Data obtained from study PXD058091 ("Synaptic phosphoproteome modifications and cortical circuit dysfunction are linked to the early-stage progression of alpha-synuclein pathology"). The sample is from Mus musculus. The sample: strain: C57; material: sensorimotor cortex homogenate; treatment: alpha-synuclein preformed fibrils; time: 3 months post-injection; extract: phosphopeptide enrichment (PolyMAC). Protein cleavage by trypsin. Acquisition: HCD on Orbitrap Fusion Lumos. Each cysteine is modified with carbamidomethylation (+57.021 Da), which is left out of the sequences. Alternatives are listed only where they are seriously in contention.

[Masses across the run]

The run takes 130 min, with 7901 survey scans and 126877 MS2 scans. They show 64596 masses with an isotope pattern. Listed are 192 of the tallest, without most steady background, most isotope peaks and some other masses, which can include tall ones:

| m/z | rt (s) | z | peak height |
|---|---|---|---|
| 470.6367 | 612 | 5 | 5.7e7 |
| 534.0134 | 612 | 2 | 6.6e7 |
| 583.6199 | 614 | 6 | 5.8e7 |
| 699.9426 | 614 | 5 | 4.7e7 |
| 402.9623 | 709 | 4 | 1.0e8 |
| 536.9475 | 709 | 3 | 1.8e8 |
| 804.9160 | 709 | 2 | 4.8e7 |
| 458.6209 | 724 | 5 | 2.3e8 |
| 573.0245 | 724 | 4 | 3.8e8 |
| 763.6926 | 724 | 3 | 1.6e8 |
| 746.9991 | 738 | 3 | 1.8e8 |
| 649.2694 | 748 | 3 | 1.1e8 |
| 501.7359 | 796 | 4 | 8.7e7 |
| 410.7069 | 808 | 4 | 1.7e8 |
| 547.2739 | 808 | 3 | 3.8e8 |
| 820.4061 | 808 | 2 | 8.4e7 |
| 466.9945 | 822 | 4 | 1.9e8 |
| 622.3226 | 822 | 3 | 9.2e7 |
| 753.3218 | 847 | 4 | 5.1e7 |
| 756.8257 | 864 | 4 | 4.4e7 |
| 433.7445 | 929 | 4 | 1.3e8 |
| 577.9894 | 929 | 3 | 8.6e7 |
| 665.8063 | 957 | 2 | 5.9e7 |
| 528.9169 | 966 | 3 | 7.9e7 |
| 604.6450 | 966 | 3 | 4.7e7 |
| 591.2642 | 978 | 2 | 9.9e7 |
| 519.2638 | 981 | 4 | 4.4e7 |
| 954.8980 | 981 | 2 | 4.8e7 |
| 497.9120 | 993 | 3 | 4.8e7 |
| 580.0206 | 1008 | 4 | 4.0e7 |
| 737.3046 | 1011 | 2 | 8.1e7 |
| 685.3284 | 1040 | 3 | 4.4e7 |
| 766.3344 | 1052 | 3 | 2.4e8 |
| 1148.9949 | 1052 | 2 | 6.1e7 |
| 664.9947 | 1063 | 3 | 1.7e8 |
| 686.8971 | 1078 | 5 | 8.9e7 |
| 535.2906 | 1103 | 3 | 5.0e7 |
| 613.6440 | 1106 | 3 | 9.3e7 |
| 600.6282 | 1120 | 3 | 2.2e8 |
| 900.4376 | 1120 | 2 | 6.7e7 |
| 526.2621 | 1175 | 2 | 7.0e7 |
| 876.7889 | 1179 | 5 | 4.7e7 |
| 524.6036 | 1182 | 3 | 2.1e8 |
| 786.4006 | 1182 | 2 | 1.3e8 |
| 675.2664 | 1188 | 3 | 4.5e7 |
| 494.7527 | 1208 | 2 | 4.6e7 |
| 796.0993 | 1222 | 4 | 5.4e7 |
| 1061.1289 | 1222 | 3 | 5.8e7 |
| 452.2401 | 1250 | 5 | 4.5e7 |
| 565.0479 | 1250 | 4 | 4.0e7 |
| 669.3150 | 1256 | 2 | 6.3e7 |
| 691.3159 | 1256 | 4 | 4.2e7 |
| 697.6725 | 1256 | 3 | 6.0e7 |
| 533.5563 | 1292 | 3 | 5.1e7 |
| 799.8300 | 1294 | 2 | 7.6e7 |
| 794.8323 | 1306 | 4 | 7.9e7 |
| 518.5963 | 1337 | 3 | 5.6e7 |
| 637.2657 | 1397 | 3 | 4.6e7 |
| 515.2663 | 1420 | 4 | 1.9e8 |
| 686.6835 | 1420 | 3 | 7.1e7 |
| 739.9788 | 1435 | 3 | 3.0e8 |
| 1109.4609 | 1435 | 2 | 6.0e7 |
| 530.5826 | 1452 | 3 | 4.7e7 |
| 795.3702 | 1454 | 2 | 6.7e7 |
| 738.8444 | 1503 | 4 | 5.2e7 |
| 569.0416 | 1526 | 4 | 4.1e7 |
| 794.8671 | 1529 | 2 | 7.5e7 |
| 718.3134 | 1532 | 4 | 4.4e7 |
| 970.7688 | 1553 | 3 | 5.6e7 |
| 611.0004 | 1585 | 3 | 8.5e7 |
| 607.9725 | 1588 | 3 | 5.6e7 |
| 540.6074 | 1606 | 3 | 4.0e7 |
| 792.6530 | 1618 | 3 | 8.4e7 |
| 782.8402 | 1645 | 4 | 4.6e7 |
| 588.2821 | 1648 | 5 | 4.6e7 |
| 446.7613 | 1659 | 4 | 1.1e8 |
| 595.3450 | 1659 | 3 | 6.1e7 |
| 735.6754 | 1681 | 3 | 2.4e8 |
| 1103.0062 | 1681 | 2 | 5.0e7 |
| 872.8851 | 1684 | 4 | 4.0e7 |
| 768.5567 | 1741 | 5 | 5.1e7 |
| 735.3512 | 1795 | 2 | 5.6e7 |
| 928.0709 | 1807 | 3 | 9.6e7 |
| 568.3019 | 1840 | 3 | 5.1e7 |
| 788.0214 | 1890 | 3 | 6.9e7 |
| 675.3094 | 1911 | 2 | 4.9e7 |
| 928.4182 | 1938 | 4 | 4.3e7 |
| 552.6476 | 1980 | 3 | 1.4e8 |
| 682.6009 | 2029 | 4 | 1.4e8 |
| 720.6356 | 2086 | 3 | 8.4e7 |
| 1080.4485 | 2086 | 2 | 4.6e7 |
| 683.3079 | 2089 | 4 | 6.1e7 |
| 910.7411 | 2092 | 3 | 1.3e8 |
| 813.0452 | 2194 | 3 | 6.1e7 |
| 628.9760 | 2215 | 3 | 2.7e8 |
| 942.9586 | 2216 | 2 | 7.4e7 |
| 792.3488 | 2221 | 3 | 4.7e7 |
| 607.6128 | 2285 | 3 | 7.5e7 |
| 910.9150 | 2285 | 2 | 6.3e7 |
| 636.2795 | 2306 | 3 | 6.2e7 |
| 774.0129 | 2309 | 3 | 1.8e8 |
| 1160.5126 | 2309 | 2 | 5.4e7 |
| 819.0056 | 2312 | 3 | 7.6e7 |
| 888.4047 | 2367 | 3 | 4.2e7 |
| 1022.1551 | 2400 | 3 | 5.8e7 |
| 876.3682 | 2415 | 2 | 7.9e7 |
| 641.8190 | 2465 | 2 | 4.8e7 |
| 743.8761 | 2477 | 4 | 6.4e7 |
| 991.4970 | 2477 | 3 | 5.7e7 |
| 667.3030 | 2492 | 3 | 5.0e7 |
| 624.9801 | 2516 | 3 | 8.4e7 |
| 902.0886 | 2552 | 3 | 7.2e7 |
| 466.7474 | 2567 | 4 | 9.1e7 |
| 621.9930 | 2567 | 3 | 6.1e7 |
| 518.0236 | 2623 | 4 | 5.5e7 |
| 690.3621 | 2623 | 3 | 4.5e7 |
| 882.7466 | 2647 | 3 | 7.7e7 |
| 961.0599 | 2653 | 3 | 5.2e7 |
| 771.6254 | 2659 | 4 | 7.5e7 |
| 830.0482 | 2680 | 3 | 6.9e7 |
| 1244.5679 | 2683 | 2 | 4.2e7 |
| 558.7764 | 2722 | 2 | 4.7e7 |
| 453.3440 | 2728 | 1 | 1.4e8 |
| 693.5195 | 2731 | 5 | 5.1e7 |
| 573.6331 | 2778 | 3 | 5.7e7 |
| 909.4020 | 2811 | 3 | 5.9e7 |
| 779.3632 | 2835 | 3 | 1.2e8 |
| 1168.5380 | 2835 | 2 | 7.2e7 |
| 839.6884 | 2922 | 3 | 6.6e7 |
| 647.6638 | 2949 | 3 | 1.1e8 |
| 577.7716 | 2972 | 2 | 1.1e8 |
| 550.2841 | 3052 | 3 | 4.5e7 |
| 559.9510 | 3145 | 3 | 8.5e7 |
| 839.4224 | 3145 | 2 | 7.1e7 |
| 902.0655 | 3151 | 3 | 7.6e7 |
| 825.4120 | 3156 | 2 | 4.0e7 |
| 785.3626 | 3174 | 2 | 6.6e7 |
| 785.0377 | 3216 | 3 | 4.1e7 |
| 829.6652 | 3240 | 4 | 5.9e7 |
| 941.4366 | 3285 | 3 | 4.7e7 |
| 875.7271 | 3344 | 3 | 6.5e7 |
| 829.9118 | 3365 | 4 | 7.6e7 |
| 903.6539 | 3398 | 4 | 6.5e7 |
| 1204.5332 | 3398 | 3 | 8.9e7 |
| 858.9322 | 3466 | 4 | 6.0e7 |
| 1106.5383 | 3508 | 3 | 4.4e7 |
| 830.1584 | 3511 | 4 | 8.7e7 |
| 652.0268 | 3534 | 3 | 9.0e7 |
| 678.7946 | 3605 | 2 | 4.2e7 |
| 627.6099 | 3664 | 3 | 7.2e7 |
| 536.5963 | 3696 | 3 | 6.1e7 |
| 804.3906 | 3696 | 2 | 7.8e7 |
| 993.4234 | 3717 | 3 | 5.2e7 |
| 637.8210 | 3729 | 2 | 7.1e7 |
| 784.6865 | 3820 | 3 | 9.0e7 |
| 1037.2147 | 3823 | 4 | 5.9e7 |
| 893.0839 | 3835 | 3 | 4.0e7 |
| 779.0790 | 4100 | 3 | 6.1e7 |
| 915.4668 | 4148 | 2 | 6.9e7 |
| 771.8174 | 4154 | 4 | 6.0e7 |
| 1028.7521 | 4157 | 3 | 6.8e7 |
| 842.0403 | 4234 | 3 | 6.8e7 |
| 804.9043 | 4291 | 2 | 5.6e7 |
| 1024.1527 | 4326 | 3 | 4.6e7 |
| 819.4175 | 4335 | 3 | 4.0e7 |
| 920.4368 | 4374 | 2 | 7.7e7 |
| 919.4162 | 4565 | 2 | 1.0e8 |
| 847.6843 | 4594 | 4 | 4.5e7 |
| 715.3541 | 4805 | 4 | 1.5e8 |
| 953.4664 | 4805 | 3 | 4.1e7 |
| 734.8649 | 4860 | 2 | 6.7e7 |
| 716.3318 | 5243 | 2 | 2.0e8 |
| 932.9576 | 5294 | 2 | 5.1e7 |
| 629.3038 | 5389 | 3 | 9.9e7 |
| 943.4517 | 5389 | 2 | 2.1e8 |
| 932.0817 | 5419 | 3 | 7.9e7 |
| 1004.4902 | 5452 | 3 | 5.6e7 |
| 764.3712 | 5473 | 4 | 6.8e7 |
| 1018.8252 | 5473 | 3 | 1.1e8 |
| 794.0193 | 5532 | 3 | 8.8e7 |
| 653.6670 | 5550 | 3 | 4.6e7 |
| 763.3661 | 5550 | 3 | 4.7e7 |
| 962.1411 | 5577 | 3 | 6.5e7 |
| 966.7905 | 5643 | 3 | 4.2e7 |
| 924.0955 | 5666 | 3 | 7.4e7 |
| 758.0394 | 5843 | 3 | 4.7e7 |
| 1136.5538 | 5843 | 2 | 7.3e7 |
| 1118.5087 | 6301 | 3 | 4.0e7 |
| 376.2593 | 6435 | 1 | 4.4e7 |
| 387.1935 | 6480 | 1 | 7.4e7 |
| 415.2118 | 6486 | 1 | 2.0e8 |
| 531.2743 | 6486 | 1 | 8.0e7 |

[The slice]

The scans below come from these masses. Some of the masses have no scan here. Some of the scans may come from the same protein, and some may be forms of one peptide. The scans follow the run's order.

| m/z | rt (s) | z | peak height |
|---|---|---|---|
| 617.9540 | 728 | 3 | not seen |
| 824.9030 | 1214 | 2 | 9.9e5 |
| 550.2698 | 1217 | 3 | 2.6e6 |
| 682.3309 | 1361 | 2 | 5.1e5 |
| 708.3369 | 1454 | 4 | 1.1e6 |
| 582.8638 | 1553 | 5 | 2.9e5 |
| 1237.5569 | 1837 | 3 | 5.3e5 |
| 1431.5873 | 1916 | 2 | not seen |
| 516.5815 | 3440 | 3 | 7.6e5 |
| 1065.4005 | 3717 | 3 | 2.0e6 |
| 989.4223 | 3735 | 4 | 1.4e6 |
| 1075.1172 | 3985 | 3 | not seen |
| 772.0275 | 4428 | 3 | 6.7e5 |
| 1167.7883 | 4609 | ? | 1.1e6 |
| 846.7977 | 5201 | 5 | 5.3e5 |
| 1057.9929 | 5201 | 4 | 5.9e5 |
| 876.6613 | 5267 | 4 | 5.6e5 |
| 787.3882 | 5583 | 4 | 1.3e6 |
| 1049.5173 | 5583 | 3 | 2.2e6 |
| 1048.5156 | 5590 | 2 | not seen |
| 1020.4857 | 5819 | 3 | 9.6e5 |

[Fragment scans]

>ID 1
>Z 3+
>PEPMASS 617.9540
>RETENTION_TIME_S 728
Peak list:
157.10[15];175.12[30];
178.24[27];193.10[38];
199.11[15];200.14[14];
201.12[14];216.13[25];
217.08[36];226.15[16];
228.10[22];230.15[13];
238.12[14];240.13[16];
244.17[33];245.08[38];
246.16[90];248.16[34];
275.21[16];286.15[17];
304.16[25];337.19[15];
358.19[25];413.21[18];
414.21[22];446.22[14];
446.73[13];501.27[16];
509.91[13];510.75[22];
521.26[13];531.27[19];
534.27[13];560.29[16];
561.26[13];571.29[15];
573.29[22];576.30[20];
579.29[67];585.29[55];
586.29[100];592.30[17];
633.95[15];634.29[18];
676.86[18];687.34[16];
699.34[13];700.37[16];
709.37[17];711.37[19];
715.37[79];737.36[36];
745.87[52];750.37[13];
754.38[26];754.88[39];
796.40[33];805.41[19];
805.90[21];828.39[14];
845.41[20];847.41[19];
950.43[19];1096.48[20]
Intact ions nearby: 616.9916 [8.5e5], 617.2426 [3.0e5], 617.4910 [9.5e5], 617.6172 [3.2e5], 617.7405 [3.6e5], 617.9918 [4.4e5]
Peptide: not identified

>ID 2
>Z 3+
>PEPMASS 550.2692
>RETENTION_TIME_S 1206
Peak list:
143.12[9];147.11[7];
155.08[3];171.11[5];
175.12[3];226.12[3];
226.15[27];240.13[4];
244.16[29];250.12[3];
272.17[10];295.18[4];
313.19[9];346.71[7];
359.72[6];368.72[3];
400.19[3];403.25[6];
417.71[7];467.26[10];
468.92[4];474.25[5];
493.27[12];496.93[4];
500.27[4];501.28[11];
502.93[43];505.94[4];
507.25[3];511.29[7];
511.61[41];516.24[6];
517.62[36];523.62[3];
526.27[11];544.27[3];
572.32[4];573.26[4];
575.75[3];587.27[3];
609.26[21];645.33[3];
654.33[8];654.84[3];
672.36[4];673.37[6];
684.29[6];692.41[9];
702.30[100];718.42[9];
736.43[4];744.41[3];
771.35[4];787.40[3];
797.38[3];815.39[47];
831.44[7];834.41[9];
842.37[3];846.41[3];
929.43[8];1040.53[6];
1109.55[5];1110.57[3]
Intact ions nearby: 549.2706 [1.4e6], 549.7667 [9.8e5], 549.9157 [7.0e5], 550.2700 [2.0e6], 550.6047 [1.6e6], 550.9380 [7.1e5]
Peptide: ERTEADLPKPTS(ph)PK
Certainty: very likely, 95%
Could also be: none
Protein: SH3 domain-binding protein 1 (Sh3bp1, P55194)
Annotation: y1 (147.11), y2-H2O (226.15), y2 (244.16), y3-H3PO4 (313.19), y7-H3PO4 2+ (368.72), y7 2+ (417.71), y8 2+ (474.25), y13 3+ (507.25), y5-H3PO4 (511.29), b4 (516.24), precursor-H2O 3+ (544.27), b5 (587.27), y5 (609.26), b12-H3PO4 2+ (654.33), b6-H2O (684.29), b6 (702.30), y7-H3PO4 (736.43), a7 (787.40), b7-H2O (797.38), b7 (815.39), y7 (834.41), b9 (1040.53)

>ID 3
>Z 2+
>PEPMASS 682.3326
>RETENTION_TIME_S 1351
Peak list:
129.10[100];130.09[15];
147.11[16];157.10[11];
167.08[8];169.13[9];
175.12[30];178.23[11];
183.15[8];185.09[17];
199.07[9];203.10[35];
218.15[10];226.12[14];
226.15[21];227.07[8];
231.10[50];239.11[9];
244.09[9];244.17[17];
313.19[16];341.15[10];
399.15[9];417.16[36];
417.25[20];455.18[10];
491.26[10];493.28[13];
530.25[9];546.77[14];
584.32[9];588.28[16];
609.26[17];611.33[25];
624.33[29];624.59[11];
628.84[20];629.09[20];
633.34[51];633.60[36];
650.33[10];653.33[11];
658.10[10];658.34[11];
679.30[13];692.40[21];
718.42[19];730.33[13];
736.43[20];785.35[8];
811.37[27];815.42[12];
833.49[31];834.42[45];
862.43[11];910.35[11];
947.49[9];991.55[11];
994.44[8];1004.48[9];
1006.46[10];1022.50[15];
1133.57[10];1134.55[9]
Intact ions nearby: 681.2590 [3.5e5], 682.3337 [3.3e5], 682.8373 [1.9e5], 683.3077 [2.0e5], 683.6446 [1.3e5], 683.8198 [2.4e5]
Compared with scan 2, this peptide measures about 285.14 Da lighter. The peaks in common include scan 2's y1, y2, y5 and y7. Shifted by that mass: that scan's b4 to 231.10 (b2 here), b6 to 417.16 (b4 here), b7 to 530.25 (b5 here).
Peptide: TEADLPKPTS(ph)PK
Certainty: very likely, 95%
Could also be: none
Protein: SH3 domain-binding protein 1 (Sh3bp1, P55194)
Annotation: y1-H2O (129.10), y1-NH3 (130.09), y1 (147.11), a2 (203.10), y2-H2O (226.15), b2 (231.10), y2 (244.17), y3-H3PO4 (313.19), b4-H2O (399.15), b4 (417.16), b5 (530.25), y5 (609.26), precursor-H3PO4 2+ (633.34), y7-H3PO4 (736.43), y7 (834.42), y8 (947.49), y10 (1133.57)

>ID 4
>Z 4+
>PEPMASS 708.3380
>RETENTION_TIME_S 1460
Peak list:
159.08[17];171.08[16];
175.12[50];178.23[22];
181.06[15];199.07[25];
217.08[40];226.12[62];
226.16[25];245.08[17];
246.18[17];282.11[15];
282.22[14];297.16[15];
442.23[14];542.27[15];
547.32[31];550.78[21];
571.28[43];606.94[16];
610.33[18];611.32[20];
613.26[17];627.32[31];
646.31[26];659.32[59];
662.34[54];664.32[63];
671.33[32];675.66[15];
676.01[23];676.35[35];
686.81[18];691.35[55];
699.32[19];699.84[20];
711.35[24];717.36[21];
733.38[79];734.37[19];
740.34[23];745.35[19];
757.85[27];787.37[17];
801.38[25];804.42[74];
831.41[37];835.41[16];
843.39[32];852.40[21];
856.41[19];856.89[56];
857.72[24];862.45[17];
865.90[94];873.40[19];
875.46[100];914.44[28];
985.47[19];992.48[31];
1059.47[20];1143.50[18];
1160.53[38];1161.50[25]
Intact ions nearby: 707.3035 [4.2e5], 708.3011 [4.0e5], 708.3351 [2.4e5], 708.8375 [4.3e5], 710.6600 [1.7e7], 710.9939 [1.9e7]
Peptide: KAEGAGTEEEGTPKESEPQAAADATEVK
Certainty: very likely, 90%
Could also be: none
Protein: Brain acid soluble protein 1 (Basp1, Q91XV3)
Annotation: y2 (246.18), internal-PQA (297.16), y11-NH3 2+ (542.27), y5 (547.32), y11 2+ (550.78), internal-PKESE (571.28), y6 (662.34), y7 (733.38), b15 2+ (757.85), b16 2+ (801.38), y8 (804.42), b17-H2O 2+ (856.89), b17 2+ (865.90), b9 (873.40), y9 (875.46), b18 2+ (914.44), b11 (1059.47), b12-NH3 (1143.50), b12 (1160.53)

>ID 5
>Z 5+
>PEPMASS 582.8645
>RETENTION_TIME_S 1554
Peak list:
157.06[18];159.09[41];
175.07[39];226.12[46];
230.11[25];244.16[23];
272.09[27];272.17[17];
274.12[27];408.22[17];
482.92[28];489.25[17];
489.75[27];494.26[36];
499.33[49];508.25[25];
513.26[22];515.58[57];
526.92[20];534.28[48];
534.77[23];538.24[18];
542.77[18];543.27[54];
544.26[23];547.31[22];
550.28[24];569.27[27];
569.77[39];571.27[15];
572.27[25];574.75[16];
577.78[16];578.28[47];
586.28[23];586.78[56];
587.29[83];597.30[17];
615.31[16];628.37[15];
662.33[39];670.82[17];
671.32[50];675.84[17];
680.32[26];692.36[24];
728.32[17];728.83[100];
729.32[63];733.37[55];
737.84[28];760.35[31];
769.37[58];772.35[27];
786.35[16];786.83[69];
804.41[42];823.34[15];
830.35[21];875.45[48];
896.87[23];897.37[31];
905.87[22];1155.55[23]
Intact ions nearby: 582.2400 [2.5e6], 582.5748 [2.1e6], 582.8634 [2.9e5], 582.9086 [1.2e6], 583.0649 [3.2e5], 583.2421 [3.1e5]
Relative to scan 4, the neutral mass is about 79.96 Da heavier. The peaks in common include that scan's y5, y6, y7, y8 and y9. Moved by the same mass, divided by the ion's charge: scan 4's b17 2+ to 905.87.
Peptide: KAEGAGTEEEGT(ph)PKESEPQAAADATEVK
Certainty: likely, 70%
Could also be: KAEGAGTEEEGTPKES(ph)EPQAAADATEVK, long shot, 10%; KAEGAGT(ph)EEEGTPKESEPQAAADATEVK, long shot, 10%
These differ only in where the modification sits.
Protein: Brain acid soluble protein 1 (Basp1, Q91XV3)
Annotation (first sequence): y5 (547.31), b7-H2O (597.30), b7 (615.31), y6 (662.33), precursor 4+ (728.32), y7 (733.37), y8 (804.41), y9 (875.45), b17-H2O 2+ (896.87), b17-NH3 2+ (897.37), b17 2+ (905.87)

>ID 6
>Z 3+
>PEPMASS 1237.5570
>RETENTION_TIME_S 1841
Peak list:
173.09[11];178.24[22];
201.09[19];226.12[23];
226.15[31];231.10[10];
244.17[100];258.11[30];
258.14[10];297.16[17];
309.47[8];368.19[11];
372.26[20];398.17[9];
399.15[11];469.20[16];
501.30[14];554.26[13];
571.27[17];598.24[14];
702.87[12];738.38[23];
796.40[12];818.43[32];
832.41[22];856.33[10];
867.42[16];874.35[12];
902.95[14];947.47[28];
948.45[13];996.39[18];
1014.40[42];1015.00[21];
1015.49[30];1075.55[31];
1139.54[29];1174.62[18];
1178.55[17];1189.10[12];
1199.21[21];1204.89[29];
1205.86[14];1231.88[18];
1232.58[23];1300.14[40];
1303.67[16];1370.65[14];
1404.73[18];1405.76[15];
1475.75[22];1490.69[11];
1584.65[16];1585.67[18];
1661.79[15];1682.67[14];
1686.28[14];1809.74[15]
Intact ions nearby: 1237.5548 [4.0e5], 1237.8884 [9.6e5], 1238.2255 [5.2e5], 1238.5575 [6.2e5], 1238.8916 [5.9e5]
Peptide: AEGAGTEEEGT(ph)PKESEPQAAADATEVKESTEEKPK
Certainty: likely, 70%
Could also be: AEGAGT(ph)EEEGTPKESEPQAAADATEVKESTEEKPK, long shot, 15%
These differ only in where the modification sits.
Protein: Brain acid soluble protein 1 (Basp1, Q91XV3)
Annotation (first sequence): a2 (173.09), b2 (201.09), internal-PQ (226.12), y2-H2O (226.15), internal-TE (231.10), y2 (244.17), b3 (258.11), internal-PQA (297.16), internal-PQAA (368.19), y3 (372.26), b6-H2O (469.20), y4 (501.30), internal-PQAAAD (554.26), internal-PKESE (571.27), b7-H2O (598.24), y12 2+ (702.87), y13 2+ (738.38), y7 (818.43), b9-H2O (856.33), b9 (874.35), y8 (947.47), b11-H3PO4 (1014.40), y19 2+ (1015.00), y19 2+ M+1 (1015.49), y9 (1075.55), y10 (1174.62), y22-H2O 2+ (1178.55), precursor-H3PO4 3+ (1204.89), precursor-NH3 3+ (1231.88), y24 2+ (1300.14), y11 (1303.67), y12 (1404.73), y13 (1475.75), b16-H3PO4 (1584.65), b16-H3PO4 M+1 (1585.67), y15 (1661.79), b16 (1682.67)

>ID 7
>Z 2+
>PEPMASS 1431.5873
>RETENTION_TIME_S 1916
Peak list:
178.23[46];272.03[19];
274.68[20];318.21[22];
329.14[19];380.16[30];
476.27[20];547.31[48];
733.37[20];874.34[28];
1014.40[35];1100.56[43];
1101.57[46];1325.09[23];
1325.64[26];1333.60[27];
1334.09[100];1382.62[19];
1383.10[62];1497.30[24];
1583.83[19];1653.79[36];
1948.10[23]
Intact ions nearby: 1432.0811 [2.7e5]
Peptide: AEGAGTEEEGT(ph)PKES(ph)EPQAAADATEVK
Certainty: very likely, 90%
Could also be: none
Protein: Brain acid soluble protein 1 (Basp1, Q91XV3)
Annotation: b4 (329.14), y4 (476.27), y5 (547.31), y7 (733.37), b9 (874.34), b11-H3PO4 (1014.40), y11 (1100.56), y11 M+1 (1101.57), precursor-H3PO4 2+ (1382.62)

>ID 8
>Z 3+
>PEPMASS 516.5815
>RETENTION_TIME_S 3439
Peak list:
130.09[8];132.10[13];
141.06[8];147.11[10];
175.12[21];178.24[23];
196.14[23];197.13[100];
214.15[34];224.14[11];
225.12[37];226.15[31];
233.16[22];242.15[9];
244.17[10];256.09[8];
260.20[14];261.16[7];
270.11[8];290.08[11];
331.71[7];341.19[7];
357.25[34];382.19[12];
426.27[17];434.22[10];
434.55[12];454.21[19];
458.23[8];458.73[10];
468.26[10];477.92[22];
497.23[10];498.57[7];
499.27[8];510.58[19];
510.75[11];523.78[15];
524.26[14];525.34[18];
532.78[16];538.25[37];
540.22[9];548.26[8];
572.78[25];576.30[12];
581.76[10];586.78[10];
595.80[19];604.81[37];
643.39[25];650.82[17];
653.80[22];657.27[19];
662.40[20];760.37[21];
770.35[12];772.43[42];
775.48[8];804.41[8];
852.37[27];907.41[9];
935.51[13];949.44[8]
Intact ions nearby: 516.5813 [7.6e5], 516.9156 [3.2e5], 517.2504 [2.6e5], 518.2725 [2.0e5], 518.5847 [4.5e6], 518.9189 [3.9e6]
Peptide: QLGSECLHVS(ph)PKI
Certainty: near certain, 99%
Could also be: none
Protein: Acyl-coenzyme A thioesterase 1 (Acot1, O55137)
Annotation: y1 (132.10), a2 (214.15), b2-H2O (224.14), b2-NH3 (225.12), internal-PK (226.15), b2 (242.15), y2 (260.20), internal-EC (290.08), y6-H3PO4 2+ (331.71), y3 (357.25), y4-H3PO4 (426.27), b8-H2O 2+ (454.21), y8-H3PO4 2+ (468.26), b5-H2O (497.23), precursor-H2O 3+ (510.58), y5-H3PO4 (525.34), y9-H3PO4 2+ (532.78), internal-ECLH (540.22), y10-H3PO4 2+ (576.30), y9 2+ (581.76), y11-H3PO4 2+ (604.81), y11 2+ (653.80), b6-H2O (657.27), y6-H3PO4 (662.40), y6 (760.37), b7-H2O (770.35), y7-H3PO4 (775.48), b8-H2O (907.41), y8-H3PO4 (935.51)

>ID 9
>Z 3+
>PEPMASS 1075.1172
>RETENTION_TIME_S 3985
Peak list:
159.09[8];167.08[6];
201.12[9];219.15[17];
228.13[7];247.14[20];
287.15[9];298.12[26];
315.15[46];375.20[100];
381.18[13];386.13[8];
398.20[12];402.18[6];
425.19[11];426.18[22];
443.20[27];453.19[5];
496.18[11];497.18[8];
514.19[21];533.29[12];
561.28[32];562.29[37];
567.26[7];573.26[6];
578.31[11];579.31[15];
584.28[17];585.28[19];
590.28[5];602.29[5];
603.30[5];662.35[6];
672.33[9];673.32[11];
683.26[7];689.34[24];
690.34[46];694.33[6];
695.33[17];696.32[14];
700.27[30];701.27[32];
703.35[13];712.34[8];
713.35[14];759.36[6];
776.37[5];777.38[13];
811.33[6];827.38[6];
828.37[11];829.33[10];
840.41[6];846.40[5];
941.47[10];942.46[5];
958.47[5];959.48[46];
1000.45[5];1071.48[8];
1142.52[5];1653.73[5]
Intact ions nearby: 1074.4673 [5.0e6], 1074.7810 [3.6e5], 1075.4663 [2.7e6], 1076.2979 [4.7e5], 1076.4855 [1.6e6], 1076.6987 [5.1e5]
Peptide: GYDSGPEGCPTIS(ph)PAPDADLAACHPASWSR picked at isotope +1
Certainty: toss-up, 40%
Could also be: GYDS(ph)GPEGCPTISPAPDADLAACHPASWSR picked at isotope +1, long shot, 10%; GY(ph)DSGPEGCPTISPAPDADLAACHPASWSR picked at isotope +1, long shot, 5%
These differ only in where the modification sits.
Protein: Proline rich 36 (Prr36, E9PV26), if the peptide is right
Annotation (first sequence): W immonium (159.09), y6 (703.35), y15 2+ (827.38), y7 (840.41), y8 (1000.45), y9 (1071.48), y10 (1142.52)

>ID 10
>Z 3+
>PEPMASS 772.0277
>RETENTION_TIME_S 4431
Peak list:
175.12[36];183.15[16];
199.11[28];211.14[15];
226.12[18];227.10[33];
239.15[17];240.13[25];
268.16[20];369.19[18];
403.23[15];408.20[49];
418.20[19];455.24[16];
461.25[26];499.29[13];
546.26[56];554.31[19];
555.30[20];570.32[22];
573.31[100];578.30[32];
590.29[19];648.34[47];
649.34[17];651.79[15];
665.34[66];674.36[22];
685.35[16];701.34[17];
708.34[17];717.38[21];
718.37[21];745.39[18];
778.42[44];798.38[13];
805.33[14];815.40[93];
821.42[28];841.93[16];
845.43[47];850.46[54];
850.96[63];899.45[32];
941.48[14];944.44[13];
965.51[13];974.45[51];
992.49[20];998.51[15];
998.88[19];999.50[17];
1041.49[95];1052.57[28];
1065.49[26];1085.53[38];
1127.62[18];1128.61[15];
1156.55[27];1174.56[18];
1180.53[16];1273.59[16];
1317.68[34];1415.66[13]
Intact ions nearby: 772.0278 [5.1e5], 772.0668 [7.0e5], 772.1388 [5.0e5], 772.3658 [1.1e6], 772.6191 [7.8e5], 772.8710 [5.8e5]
Peptide: QKFNS(ph)LDKGMSGYLSGFQAR
Certainty: near certain, 99%
Could also be: none
Protein: Intersectin-2 (Itsn2, Q9Z0R6)
Annotation: y1 (175.12), b2-H2O (239.15), b2-NH3 (240.13), b7-H3PO4 2+ (408.20), y5 (578.30), y6 (665.34), y13 2+ (701.34), y7 (778.42), y15 2+ (815.40), y8 (941.48), y9 (998.51), y10 (1085.53), y12 (1273.59)

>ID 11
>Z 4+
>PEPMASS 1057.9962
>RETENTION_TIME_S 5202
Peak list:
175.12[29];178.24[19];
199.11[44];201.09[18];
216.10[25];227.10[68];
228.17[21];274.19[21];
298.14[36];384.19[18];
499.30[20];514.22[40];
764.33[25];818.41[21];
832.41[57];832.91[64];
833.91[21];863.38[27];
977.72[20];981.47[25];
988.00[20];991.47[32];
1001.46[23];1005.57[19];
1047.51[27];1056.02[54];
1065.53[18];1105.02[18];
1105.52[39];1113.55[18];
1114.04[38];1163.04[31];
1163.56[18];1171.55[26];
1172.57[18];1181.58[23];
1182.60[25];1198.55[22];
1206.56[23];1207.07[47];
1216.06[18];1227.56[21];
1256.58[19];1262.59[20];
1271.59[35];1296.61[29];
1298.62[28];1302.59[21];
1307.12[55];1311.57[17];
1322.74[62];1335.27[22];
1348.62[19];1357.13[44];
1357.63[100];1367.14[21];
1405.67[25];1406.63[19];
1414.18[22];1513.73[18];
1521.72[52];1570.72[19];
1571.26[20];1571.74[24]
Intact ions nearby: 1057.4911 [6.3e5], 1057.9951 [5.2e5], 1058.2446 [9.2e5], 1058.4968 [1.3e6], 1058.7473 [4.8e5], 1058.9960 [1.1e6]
Peptide: VKPEATDSYVSQLTAEADDHLQS(ph)PNRDSLYTSMPNLR
Certainty: very likely, 90%
Could also be: none
Protein: Adhesion G protein-coupled receptor L2 (Adgrl2, Q8JZZ7)
Annotation: y1 (175.12), b2 (228.17), internal-PEA (298.14), y4 (499.30), internal-PEATD (514.22), y7 (818.41), y14 2+ (832.41), y14 2+ M+1 (832.91), y8 (981.47), b9 (991.47), y18-H3PO4 2+ (1056.02), y18 2+ (1105.02), y18 2+ M+1 (1105.52), y19-H3PO4 2+ (1113.55), b31 3+ (1171.55), y10 (1181.58), y21-H3PO4 2+ (1206.56), y21-H3PO4 2+ M+1 (1207.07), y11 (1296.61), y22-NH3 2+ (1311.57), y24-H3PO4 2+ (1357.13), y24-H3PO4 2+ M+1 (1357.63)

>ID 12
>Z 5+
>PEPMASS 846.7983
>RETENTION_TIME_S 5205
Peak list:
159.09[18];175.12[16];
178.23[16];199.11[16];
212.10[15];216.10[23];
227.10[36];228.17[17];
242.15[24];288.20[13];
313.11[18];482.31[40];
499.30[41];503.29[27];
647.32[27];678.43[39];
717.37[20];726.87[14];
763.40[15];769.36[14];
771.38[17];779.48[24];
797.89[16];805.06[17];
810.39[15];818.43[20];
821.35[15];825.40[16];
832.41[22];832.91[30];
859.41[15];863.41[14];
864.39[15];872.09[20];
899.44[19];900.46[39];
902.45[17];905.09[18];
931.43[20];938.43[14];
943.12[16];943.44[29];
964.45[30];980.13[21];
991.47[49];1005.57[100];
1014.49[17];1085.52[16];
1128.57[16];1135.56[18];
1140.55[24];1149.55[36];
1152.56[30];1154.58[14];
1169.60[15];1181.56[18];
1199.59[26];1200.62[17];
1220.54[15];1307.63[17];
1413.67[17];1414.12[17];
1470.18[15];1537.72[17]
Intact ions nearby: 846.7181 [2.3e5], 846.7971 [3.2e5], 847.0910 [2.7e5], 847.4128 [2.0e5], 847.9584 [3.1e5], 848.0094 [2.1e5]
Peptide: VKPEATDSYVSQLTAEADDHLQS(ph)PNRDSLYTSMPNLR picked at isotope +1
Certainty: toss-up, 50%
Could also be: VKPEATDSYVSQLT(ph)AEADDHLQSPNRDSLYTSMPNLR picked at isotope +1, long shot, 15%; VKPEATDSYVS(ph)QLTAEADDHLQSPNRDSLYTSMPNLR picked at isotope +1, long shot, 15%
These differ only in where the modification sits.
Protein: Adhesion G protein-coupled receptor L2 (Adgrl2, Q8JZZ7), if the peptide is right
Annotation (first sequence): y1 (175.12), b2 (228.17), y2 (288.20), y4 (499.30), y6 (717.37), y12 2+ (726.87), b8-H2O (810.39), y7 (818.43), y14 2+ (832.41), y8-NH3 (964.45), b9 (991.47), y25-H3PO4 2+ (1413.67)

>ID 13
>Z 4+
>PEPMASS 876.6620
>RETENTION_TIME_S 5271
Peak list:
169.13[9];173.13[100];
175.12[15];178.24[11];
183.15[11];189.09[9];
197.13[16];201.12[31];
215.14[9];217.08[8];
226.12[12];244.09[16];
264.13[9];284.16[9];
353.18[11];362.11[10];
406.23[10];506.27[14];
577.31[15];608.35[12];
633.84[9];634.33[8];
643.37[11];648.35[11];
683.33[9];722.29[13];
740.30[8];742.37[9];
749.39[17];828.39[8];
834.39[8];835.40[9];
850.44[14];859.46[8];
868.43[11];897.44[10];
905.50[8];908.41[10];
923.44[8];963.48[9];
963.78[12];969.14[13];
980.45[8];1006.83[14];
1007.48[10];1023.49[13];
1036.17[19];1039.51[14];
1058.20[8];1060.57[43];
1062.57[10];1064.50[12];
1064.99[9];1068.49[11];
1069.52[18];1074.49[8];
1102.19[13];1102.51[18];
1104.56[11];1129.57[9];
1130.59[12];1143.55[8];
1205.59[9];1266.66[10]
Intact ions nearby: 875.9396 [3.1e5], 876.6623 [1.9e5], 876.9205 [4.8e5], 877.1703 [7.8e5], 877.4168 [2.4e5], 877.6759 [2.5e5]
Peptide: SLTSLDTALAELRDN(deam)HSQADHS(ph)PLTTAAPFSR
Certainty: toss-up, 60%
Could also be: SLTSLDTALAELRDNHSQADHS(ph)PLTTAAPFSR picked at isotope +1, long shot, 20%; SLTSLDTALAELRDNHSQ(deam)ADHS(ph)PLTTAAPFSR, long shot, 10%
Either deamidation, or the instrument picked a heavier isotope.
Protein: SH3 domain-binding protein 1 (Sh3bp1, P55194)
Annotation (first sequence): a2 (173.13), y1 (175.12), b2 (201.12), b3-H2O (284.16), y4 (506.27), y5 (577.31), y12-H3PO4 2+ (633.84), y6 (648.35), y7 (749.39), y16-H3PO4 2+ (834.39), y8 (850.44), y10 (1060.57), y12-H3PO4 (1266.66)

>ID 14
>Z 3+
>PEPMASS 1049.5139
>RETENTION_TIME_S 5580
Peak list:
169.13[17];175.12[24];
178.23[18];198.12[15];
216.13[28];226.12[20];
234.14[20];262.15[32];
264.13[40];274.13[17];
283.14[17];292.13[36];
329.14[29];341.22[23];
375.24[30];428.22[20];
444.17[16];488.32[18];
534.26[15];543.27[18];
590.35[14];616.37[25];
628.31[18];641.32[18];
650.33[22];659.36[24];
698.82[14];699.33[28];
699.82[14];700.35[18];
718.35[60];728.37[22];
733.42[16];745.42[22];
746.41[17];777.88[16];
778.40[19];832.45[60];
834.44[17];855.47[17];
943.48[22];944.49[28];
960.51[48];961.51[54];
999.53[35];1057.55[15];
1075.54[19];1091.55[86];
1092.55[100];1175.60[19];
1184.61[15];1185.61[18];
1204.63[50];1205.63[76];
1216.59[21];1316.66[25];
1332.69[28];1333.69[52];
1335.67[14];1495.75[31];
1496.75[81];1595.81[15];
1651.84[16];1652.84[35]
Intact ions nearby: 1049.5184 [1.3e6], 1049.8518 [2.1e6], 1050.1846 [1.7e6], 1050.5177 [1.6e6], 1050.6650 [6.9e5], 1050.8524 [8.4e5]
Peptide: GPHAKVS(ph)PVNDVDVGVYQLMQSEQLLSR
Certainty: near certain, 99%
Could also be: none
Protein: Charged multivesicular body protein 7 (Chmp7, Q8R1T1)
Annotation: y1 (175.12), y2 (262.15), b3-H2O (274.13), internal-VND (329.14), y3 (375.24), internal-NDVD (444.17), y4 (488.32), b6 (590.35), y5 (616.37), b7-H3PO4 (659.36), b13 2+ (698.82), y6 (745.42), y7 (832.45), b9-H3PO4 (855.47), y8-NH3 (943.48), y8 (960.51), y8 M+1 (961.51), y9 (1091.55), y9 M+1 (1092.55), y10 (1204.63), y11 (1332.69), y12 (1495.75), y14 (1651.84)

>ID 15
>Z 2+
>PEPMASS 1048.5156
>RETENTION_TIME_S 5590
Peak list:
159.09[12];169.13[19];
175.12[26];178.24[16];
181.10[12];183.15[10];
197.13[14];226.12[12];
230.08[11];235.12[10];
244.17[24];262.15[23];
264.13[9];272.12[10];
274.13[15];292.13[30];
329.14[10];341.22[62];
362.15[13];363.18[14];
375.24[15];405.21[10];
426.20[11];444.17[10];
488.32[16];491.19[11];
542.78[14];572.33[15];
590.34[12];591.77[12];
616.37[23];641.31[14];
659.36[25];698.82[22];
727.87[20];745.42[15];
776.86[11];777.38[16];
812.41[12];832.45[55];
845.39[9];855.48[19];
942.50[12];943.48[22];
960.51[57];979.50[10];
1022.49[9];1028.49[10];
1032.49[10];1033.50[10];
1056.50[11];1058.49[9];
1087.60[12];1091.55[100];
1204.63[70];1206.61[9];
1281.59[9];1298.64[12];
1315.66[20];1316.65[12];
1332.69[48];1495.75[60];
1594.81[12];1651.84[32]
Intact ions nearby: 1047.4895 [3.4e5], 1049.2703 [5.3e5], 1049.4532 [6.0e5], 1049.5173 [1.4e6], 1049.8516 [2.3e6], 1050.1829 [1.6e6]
Compared with scan 14, the neutral mass is about 1050.50 Da lighter. Recurring here: that scan's y1, y2, y3, y4, y5, y6, y7 and y8.
Peptide: DVDVGVYQLM(ox)QSEQLLSR
Certainty: very likely, 90%
Could also be: none
Protein: Charged multivesicular body protein 7 (Chmp7, Q8R1T1)
Annotation: y1 (175.12), y2 (262.15), internal-DVG (272.12), y3 (375.24), internal-YQL (405.21), y4 (488.32), y5 (616.37), y6 (745.42), y7 (832.45), y8-H2O (942.50), y8-NH3 (943.48), y8 (960.51)

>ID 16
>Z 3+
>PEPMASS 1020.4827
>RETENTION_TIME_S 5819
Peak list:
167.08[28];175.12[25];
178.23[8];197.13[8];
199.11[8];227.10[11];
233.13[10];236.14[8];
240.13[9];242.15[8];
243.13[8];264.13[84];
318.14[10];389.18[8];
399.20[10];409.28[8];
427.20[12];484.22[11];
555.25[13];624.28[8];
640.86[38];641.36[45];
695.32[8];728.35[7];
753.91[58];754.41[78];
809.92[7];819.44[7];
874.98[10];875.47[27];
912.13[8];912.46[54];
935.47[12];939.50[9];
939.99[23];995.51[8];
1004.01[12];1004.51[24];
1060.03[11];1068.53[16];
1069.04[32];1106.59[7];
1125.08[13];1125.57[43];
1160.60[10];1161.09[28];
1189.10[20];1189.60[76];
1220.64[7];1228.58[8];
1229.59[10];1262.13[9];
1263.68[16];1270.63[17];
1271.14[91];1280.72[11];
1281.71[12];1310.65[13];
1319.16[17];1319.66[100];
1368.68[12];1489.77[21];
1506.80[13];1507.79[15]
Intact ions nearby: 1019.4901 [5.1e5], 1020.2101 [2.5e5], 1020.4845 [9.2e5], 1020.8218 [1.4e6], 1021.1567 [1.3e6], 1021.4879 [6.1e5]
Peptide: ASS(ph)PPYGALEEELEPEPSAFSFLSLRR
Certainty: toss-up, 55%
Could also be: AS(ph)SPPYGALEEELEPEPSAFSFLSLRR, long shot, 35%
These differ only in where the modification sits.
Protein: Spermatogenesis-associated protein 2-like protein (Spata2l, Q8BNN1)
Annotation (first sequence): y1 (175.12), internal-GAL (242.15), internal-PYG (318.14), internal-PYGA (389.18), y11 2+ (640.86), y11 2+ M+1 (641.36), y13 2+ (753.91), y13 2+ M+1 (754.41), y14-NH3 2+ (809.92), y15 2+ (874.98), y24 3+ (912.13), y16 2+ (939.50), y17-NH3 2+ (995.51), y17 2+ (1004.01), y17 2+ M+1 (1004.51), y18-NH3 2+ (1060.03), y18 2+ (1068.53), y19 2+ (1125.08), y20 2+ (1160.60), y20 2+ M+1 (1161.09), y21 2+ (1189.10), y22-NH3 2+ (1262.13), y11-NH3 (1263.68), y22 2+ (1270.63), y11 (1280.72), y11 M+1 (1281.71), y23-NH3 2+ (1310.65), y23 2+ (1319.16), y13-NH3 (1489.77), y13 (1506.80), y13 M+1 (1507.79)

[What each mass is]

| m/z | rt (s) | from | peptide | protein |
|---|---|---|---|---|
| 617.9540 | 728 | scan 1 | unknown | - |
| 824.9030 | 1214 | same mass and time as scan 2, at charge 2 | ERTEADLPKPTS(ph)PK | Sh3bp1 |
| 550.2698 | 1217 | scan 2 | ERTEADLPKPTS(ph)PK | Sh3bp1 |
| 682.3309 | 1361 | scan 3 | TEADLPKPTS(ph)PK | Sh3bp1 |
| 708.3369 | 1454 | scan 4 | KAEGAGTEEEGTPKESEPQAAADATEVK | Basp1 |
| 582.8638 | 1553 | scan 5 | KAEGAGTEEEGT(ph)PKESEPQAAADATEVK (site uncertain) | Basp1 |
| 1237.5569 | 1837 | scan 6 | AEGAGTEEEGT(ph)PKESEPQAAADATEVKESTEEKPK (site uncertain) | Basp1 |
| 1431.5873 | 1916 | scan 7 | AEGAGTEEEGT(ph)PKES(ph)EPQAAADATEVK | Basp1 |
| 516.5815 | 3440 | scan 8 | QLGSECLHVS(ph)PKI | Acot1 |
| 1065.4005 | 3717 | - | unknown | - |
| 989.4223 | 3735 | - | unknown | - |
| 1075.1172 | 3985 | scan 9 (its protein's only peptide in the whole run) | GYDSGPEGCPTIS(ph)PAPDADLAACHPASWSR picked at isotope +1 (only a guess) | Prr36, if the peptide is right (rests on one peptide) |
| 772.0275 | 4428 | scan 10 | QKFNS(ph)LDKGMSGYLSGFQAR | Itsn2 |
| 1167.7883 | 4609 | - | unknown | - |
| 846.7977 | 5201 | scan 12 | VKPEATDSYVSQLTAEADDHLQS(ph)PNRDSLYTSMPNLR picked at isotope +1 (only a guess) | Adgrl2, if the peptide is right |
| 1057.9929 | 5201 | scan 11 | VKPEATDSYVSQLTAEADDHLQS(ph)PNRDSLYTSMPNLR | Adgrl2 |
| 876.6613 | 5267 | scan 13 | SLTSLDTALAELRDN(deam)HSQADHS(ph)PLTTAAPFSR (uncertain) | Sh3bp1 |
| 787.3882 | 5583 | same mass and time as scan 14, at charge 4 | GPHAKVS(ph)PVNDVDVGVYQLMQSEQLLSR | Chmp7 |
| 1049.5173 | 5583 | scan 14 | GPHAKVS(ph)PVNDVDVGVYQLMQSEQLLSR | Chmp7 |
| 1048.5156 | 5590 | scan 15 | DVDVGVYQLM(ox)QSEQLLSR | Chmp7 |
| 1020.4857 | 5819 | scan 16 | ASS(ph)PPYGALEEELEPEPSAFSFLSLRR (site uncertain) | Spata2l |

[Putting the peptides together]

- Scans 2, 3 and 13: 3 peptides of SH3 domain-binding protein 1 (Sh3bp1, P55194). These scans cover residues 241-272 and 524-537 of its 680 residues.
- Scans 4, 5, 6 and 7: 3 peptides of Brain acid soluble protein 1 (Basp1, Q91XV3). These scans cover residues 25-60 of its 226 residues.
- Scans 14 and 15: 2 peptides of Charged multivesicular body protein 7 (Chmp7, Q8R1T1). These scans cover residues 226-253 of its 451 residues.